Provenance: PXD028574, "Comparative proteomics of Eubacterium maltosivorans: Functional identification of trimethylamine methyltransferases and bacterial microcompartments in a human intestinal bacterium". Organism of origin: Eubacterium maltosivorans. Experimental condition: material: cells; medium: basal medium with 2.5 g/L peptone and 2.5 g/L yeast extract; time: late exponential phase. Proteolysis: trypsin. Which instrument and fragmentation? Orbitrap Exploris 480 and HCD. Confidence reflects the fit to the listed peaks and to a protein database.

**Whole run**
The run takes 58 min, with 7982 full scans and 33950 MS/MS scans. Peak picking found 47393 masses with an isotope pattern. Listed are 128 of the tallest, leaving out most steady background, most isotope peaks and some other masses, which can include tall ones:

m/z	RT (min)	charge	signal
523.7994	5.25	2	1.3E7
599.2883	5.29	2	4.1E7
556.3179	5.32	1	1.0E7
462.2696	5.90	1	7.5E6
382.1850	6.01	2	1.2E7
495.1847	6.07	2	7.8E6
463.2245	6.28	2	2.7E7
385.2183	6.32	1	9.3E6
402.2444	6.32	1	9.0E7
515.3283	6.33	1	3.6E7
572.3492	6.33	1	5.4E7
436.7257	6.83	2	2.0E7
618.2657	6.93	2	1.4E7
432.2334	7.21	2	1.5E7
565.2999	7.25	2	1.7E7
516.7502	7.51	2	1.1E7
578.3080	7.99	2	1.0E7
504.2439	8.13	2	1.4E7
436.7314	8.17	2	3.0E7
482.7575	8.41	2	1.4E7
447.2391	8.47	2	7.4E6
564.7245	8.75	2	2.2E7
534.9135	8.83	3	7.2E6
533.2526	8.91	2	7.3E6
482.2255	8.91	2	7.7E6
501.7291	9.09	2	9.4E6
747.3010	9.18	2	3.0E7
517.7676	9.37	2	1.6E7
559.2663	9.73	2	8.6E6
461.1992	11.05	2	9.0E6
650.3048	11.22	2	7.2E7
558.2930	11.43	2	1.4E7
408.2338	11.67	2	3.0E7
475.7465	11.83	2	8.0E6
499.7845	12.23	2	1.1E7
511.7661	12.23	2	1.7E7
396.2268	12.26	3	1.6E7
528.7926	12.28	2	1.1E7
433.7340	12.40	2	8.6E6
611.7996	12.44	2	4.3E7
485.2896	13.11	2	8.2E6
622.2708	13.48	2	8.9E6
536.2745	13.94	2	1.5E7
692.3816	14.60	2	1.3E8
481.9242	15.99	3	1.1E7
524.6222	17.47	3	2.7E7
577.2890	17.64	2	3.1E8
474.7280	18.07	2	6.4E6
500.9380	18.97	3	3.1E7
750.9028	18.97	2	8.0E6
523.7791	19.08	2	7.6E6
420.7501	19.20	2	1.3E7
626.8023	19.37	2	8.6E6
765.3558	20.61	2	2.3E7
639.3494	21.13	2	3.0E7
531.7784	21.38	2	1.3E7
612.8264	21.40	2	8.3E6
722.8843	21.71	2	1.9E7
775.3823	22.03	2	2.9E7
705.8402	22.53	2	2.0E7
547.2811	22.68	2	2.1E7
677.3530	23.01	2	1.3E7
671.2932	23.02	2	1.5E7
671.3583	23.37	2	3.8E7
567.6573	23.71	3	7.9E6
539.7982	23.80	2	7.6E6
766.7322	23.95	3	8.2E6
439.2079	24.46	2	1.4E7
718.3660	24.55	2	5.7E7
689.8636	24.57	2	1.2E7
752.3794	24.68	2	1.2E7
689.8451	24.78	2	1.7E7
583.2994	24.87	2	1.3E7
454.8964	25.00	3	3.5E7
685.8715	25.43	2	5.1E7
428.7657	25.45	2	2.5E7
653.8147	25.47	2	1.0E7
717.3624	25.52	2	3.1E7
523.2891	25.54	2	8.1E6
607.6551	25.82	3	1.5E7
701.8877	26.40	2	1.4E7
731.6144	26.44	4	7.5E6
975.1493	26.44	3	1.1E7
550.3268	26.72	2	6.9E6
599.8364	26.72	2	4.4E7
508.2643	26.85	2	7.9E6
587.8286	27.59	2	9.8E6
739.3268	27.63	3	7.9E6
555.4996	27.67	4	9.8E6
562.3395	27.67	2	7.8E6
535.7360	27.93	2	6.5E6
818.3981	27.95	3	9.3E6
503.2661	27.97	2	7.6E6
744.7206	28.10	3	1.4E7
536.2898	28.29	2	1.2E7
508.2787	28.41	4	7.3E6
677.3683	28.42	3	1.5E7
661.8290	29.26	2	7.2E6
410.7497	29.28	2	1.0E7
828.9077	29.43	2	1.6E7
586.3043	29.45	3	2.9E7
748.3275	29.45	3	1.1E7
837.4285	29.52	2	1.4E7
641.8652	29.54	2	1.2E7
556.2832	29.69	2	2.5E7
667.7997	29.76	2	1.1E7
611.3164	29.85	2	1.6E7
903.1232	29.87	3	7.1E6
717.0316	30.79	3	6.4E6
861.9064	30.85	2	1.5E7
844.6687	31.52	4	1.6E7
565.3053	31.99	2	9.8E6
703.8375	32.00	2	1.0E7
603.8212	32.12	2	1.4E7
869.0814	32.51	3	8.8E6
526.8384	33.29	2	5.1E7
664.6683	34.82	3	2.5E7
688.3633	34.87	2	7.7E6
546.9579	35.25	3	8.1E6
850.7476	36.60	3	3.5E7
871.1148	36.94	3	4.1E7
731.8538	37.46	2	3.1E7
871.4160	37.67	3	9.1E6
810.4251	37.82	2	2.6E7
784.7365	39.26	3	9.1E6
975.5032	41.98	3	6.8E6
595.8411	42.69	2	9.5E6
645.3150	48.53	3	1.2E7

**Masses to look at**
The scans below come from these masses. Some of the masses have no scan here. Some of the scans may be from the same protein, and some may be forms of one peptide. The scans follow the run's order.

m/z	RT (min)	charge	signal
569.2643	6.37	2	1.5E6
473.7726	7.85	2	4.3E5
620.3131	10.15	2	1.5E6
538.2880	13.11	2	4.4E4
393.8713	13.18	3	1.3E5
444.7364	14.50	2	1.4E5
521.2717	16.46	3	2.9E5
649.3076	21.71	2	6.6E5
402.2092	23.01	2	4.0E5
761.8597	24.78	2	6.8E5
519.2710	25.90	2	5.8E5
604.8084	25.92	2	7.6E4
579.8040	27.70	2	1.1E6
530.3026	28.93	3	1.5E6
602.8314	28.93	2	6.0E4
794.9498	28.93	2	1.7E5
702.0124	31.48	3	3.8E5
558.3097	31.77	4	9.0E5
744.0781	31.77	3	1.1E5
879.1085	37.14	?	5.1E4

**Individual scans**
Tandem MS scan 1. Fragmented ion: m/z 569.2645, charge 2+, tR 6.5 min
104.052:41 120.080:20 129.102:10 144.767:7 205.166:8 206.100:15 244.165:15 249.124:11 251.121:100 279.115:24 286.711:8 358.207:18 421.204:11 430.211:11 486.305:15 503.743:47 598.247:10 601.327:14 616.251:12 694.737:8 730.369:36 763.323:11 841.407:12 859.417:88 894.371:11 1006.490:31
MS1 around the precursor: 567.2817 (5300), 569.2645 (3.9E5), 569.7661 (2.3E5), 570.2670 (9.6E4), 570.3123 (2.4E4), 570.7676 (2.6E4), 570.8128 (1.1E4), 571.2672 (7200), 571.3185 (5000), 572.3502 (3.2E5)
Assignment: MFEEDKNPK 99%
Protein: Aspartyl/glutamyl-tRNA(Asn/Gln) amidotransferase subunit B (gatB, A0A4P9CBZ1)
Explained peaks: 104.052 imm M; 120.080 imm F; 129.102 y1-H2O; 244.165 y2; 251.121 a2; 279.115 b2; 358.207 y3; 421.204 y7-H2O 2+; 430.211 y7 2+; 486.305 y4; 503.743 y8 2+; 601.327 y5; 730.369 y6; 841.407 y7-H2O; 859.417 y7; 894.371 b7; 1006.490 y8

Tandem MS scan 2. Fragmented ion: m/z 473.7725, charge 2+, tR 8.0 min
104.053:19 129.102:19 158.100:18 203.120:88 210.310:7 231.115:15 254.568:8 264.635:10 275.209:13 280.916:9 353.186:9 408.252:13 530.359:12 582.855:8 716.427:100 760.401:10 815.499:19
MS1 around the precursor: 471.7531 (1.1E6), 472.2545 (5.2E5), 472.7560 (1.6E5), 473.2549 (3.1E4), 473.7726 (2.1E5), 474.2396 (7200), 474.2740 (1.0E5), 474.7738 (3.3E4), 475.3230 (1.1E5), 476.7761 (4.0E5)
Assignment: MVGEAIAKK 99%
Protein: Large ribosomal subunit protein uL18 (rplR, A0A4P9C8C1)
Explained peaks: 104.053 imm M; 129.102 y1-H2O; 203.120 a2; 231.115 b2; 275.209 y2; 408.252 y8 2+; 530.359 y5; 716.427 y7; 815.499 y8

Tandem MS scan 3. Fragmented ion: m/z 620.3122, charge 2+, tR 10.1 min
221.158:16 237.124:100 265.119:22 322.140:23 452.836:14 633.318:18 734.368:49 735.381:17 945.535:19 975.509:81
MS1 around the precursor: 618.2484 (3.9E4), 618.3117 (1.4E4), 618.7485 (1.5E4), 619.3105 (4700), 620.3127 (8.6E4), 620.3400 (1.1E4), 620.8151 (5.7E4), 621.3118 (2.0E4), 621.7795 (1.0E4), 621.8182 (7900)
Assignment: TYGAITATGQEK 90%
Protein: Acetylornithine aminotransferase (argD, A0A4P9C4Y5)
Explained peaks: 237.124 a2; 265.119 b2; 322.140 b3; 633.318 y6; 734.368 y7; 975.509 y10

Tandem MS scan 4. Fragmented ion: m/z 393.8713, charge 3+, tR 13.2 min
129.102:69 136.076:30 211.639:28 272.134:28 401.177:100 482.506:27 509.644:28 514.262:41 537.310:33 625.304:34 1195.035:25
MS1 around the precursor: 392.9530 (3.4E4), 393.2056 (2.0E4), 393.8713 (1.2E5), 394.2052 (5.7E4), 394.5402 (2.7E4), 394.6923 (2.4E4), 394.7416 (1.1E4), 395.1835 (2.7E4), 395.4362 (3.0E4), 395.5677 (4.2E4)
Assignment: RDEIEDFKK 99%
Protein: Lactate dehydrogenase (CPZ25_012610, A0A4P9C944)
Explained peaks: 129.102 y1-H2O; 211.639 y3 2+; 272.134 b2; 401.177 b3; 514.262 b4; 537.310 y4; 625.304 b5-H2O

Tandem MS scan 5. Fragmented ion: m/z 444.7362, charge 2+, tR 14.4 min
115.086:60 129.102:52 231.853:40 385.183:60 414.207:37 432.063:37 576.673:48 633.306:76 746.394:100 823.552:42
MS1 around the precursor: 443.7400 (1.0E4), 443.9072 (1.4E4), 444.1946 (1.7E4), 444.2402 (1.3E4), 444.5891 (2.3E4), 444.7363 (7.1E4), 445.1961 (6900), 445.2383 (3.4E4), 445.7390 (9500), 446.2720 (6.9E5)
Assignment: AALEDELK 75%
Protein: Peptide chain release factor 1 (prfA, A0A4P9CC54), if the peptide is right
Explained peaks: 115.086 a2; 129.102 y1-H2O; 633.306 y5; 746.394 y6

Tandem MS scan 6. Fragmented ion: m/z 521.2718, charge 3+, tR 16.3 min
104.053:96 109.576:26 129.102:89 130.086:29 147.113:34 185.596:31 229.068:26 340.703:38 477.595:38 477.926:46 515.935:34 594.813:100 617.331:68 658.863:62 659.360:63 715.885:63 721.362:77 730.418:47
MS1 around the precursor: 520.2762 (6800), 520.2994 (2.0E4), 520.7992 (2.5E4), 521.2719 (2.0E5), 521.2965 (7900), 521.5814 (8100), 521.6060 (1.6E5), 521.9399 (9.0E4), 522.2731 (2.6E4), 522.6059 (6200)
Assignment: MNKSEELINRAEK 99%
Protein: Acetylornithine aminotransferase (argD, A0A4P9C4Y5)
Explained peaks: 104.053 imm M; 129.102 y1-H2O; 130.086 y1-NH3; 147.113 y1; 229.068 b2-NH3; 594.813 y10 2+; 617.331 y5; 658.863 y11 2+; 659.360 y11 2+ M+1; 715.885 y12 2+; 730.418 y6

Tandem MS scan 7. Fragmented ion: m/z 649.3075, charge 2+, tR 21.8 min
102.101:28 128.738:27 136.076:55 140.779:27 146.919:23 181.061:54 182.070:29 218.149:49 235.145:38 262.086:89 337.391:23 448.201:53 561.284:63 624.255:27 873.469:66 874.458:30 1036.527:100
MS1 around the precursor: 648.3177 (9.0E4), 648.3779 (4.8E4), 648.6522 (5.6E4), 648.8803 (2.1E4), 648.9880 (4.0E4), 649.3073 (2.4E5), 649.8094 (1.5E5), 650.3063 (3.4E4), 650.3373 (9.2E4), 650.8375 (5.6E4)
Assignment: NM(ox)YAQIIDDAK 99%
Protein: Large ribosomal subunit protein uL18 (rplR, A0A4P9C8C1)
Explained peaks: 136.076 imm Y; 218.149 y2; 262.086 b2; 448.201 y4; 561.284 y5; 624.255 b5; 873.469 y8; 1036.527 y9

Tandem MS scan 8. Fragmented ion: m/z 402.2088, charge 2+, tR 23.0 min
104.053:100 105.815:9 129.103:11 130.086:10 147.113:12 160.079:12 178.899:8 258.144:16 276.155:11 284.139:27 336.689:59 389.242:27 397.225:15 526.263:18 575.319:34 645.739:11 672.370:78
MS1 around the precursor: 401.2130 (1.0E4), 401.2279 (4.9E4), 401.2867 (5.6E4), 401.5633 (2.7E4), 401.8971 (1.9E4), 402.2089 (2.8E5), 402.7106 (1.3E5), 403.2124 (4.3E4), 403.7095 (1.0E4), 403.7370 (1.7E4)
Assignment: unidentified

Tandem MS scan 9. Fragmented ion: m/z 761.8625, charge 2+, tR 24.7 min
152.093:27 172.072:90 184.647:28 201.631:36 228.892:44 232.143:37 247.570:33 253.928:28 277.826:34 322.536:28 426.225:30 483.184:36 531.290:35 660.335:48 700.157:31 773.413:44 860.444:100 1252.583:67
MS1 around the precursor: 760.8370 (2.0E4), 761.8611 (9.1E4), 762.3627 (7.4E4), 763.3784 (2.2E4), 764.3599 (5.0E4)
Assignment: GNVNDYSLEGLEGR 99%
Protein: Lactate dehydrogenase (CPZ25_012610, A0A4P9C944)
Explained peaks: 172.072 b2; 232.143 y2; 483.184 b5-NH3; 531.290 y5; 660.335 y6; 773.413 y7; 860.444 y8; 1252.583 y11

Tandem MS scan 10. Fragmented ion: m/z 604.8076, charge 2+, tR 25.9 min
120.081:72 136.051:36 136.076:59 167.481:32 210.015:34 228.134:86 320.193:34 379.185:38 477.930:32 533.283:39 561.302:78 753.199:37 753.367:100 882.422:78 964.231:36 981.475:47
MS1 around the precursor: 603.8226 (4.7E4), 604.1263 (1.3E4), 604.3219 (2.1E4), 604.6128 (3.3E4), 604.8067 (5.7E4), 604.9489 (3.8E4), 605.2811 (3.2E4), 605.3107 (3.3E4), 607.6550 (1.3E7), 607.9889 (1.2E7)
Assignment: LNVEGYGGMLR 90%
Protein: M18 family aminopeptidase (CPZ25_019475, A0A4V1GMI5)
Explained peaks: 136.076 imm Y; 228.134 b2; 533.283 y5; 753.367 y7; 882.422 y8; 981.475 y9

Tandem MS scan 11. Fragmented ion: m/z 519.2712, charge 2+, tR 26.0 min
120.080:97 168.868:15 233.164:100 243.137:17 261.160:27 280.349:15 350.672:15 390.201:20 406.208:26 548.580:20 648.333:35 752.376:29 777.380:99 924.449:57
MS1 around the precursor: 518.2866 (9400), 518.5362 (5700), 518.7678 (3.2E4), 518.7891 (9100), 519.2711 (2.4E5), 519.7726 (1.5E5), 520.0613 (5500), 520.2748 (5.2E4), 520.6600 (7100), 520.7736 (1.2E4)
Assignment: LFEIEMQK 99%
Protein: Peptide chain release factor 1 (prfA, A0A4P9CC54)
Explained peaks: 120.080 imm F; 233.164 a2; 261.160 b2; 390.201 b3; 406.208 y3; 648.333 y5; 777.380 y6; 924.449 y7

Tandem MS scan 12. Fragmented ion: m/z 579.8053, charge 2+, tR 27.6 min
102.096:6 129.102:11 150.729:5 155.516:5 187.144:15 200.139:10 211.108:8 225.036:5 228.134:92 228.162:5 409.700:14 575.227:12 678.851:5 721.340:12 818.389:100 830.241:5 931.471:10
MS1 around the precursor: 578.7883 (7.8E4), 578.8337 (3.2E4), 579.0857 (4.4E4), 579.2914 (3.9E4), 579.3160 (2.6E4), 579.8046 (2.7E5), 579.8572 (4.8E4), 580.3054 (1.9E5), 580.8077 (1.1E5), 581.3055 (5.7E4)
Assignment: LNIPGMSVCPK 90%
Protein: Large ribosomal subunit protein bL32 (rpmF, A0A4P9CCU9)
Explained peaks: 129.102 y1-H2O; 200.139 a2; 211.108 b2-NH3; 228.134 b2; 409.700 y8 2+; 575.227 PGMSVC internal; 721.340 y7; 818.389 y8; 931.471 y9

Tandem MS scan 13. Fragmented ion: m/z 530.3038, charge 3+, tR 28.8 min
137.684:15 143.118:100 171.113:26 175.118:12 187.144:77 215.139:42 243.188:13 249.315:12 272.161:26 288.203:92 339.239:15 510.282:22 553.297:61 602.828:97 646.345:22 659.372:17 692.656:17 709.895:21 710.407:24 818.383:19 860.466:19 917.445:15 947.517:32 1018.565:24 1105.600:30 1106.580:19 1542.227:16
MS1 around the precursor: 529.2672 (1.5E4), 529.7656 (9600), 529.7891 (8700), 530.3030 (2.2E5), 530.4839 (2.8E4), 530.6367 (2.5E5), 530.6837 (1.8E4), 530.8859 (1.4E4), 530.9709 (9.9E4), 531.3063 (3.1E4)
Assignment: GITLVSASTLDKDLR 99%
Protein: Large ribosomal subunit protein uL18 (rplR, A0A4P9C8C1)
Explained peaks: 143.118 a2; 171.113 b2; 175.118 y1; 187.144 IT-CO internal; 215.139 IT internal; 272.161 b3; 288.203 y2; 553.297 y10 2+; 602.828 y11 2+; 646.345 y5; 659.372 y12 2+; 709.895 y13 2+; 947.517 y8; 1018.565 y9; 1105.600 y10

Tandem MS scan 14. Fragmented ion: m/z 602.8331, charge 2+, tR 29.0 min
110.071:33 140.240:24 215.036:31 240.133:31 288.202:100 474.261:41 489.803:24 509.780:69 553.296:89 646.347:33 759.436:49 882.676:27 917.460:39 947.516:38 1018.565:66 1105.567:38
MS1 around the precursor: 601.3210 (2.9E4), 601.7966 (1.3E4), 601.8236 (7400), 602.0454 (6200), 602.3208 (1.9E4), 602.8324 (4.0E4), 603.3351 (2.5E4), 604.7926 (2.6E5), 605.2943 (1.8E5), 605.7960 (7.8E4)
Compared with scan 13, the neutral mass is about 384.24 Da lighter. The two peak together, so the shorter may have broken off the longer in the ion source. Shared peaks include that scan's y2, y5, y8 and y10 2+.
Assignment: VSASTLDKDLR 90%
Protein: Large ribosomal subunit protein uL18 (rplR, A0A4P9C8C1)
Explained peaks: 240.133 b3-H2O; 288.202 y2; 474.261 y8 2+; 509.780 y9 2+; 553.296 y10 2+; 646.347 y5; 759.436 y6; 917.460 b9; 947.516 y8

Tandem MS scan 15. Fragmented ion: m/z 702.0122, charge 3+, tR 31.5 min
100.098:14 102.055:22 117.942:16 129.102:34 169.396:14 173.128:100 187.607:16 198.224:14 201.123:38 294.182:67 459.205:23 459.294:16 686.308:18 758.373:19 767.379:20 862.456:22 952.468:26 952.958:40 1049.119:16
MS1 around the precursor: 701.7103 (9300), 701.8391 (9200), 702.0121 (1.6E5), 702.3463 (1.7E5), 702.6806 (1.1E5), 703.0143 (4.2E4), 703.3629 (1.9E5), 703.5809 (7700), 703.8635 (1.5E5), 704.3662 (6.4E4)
Assignment: SLEEIQKEFEGKGYGDFK 60%
Protein: Tryptophan--tRNA ligase (trpS, A0A4V1GMD9), if the peptide is right
Explained peaks: 102.055 imm E; 129.102 y1-H2O; 173.128 a2; 201.123 b2; 294.182 y2; 459.205 b4; 686.308 y6; 758.373 y13-NH3 2+; 952.468 y16 2+

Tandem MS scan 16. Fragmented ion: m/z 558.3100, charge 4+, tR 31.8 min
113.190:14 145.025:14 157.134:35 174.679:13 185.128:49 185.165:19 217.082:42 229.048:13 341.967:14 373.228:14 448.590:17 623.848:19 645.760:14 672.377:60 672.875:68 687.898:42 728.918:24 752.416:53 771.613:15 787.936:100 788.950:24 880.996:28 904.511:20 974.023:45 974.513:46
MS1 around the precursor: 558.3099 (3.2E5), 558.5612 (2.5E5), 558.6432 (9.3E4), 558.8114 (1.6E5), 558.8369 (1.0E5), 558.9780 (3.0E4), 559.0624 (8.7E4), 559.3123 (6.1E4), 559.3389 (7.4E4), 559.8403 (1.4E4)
Assignment: LAVGESVAEALRPIQTEYKR 90%
Protein: Tryptophan--tRNA ligase (trpS, A0A4V1GMD9)
Explained peaks: 157.134 a2; 185.128 b2; 217.082 ES internal; 687.898 y11 2+; 752.416 y12 2+; 787.936 y13 2+; 880.996 y15 2+; 974.023 y17 2+

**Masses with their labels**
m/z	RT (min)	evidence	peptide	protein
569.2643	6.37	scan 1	MFEEDKNPK	gatB
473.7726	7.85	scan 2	MVGEAIAKK	rplR
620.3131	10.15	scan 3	TYGAITATGQEK	argD
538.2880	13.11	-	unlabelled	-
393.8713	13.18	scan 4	RDEIEDFKK	Lactate dehydrogenase (A0A4P9C944)
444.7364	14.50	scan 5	AALEDELK (uncertain)	prfA, if the peptide is right
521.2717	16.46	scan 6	MNKSEELINRAEK	argD
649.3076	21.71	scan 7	NM(ox)YAQIIDDAK	rplR
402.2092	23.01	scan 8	unlabelled	-
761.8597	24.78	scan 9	GNVNDYSLEGLEGR	Lactate dehydrogenase (A0A4P9C944)
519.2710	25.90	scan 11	LFEIEMQK	prfA
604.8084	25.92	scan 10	LNVEGYGGMLR	M18 family aminopeptidase (A0A4V1GMI5)
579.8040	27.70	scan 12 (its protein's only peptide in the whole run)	LNIPGMSVCPK	rpmF (rests on one peptide)
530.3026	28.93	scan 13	GITLVSASTLDKDLR	rplR
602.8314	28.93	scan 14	VSASTLDKDLR	rplR
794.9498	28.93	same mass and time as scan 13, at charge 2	GITLVSASTLDKDLR	rplR
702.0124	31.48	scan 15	SLEEIQKEFEGKGYGDFK (uncertain)	trpS, if the peptide is right
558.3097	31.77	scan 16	LAVGESVAEALRPIQTEYKR	trpS
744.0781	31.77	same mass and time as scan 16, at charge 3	LAVGESVAEALRPIQTEYKR	trpS
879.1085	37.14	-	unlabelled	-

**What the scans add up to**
- Scans 2, 7, 13 and 14: 4 peptides of Large ribosomal subunit protein uL18 (rplR, A0A4P9C8C1). These scans cover residues 39-64 and 78-86 of its 122 residues.
- Scans 3 and 6: 2 peptides of Acetylornithine aminotransferase (argD, A0A4P9C4Y5). These scans cover residues 1-13 and 143-154 of its 394 residues.
- Scans 4 and 9: 2 peptides of Lactate dehydrogenase (CPZ25_012610, A0A4P9C944). These scans cover residues 11-19 and 127-140 of its 328 residues.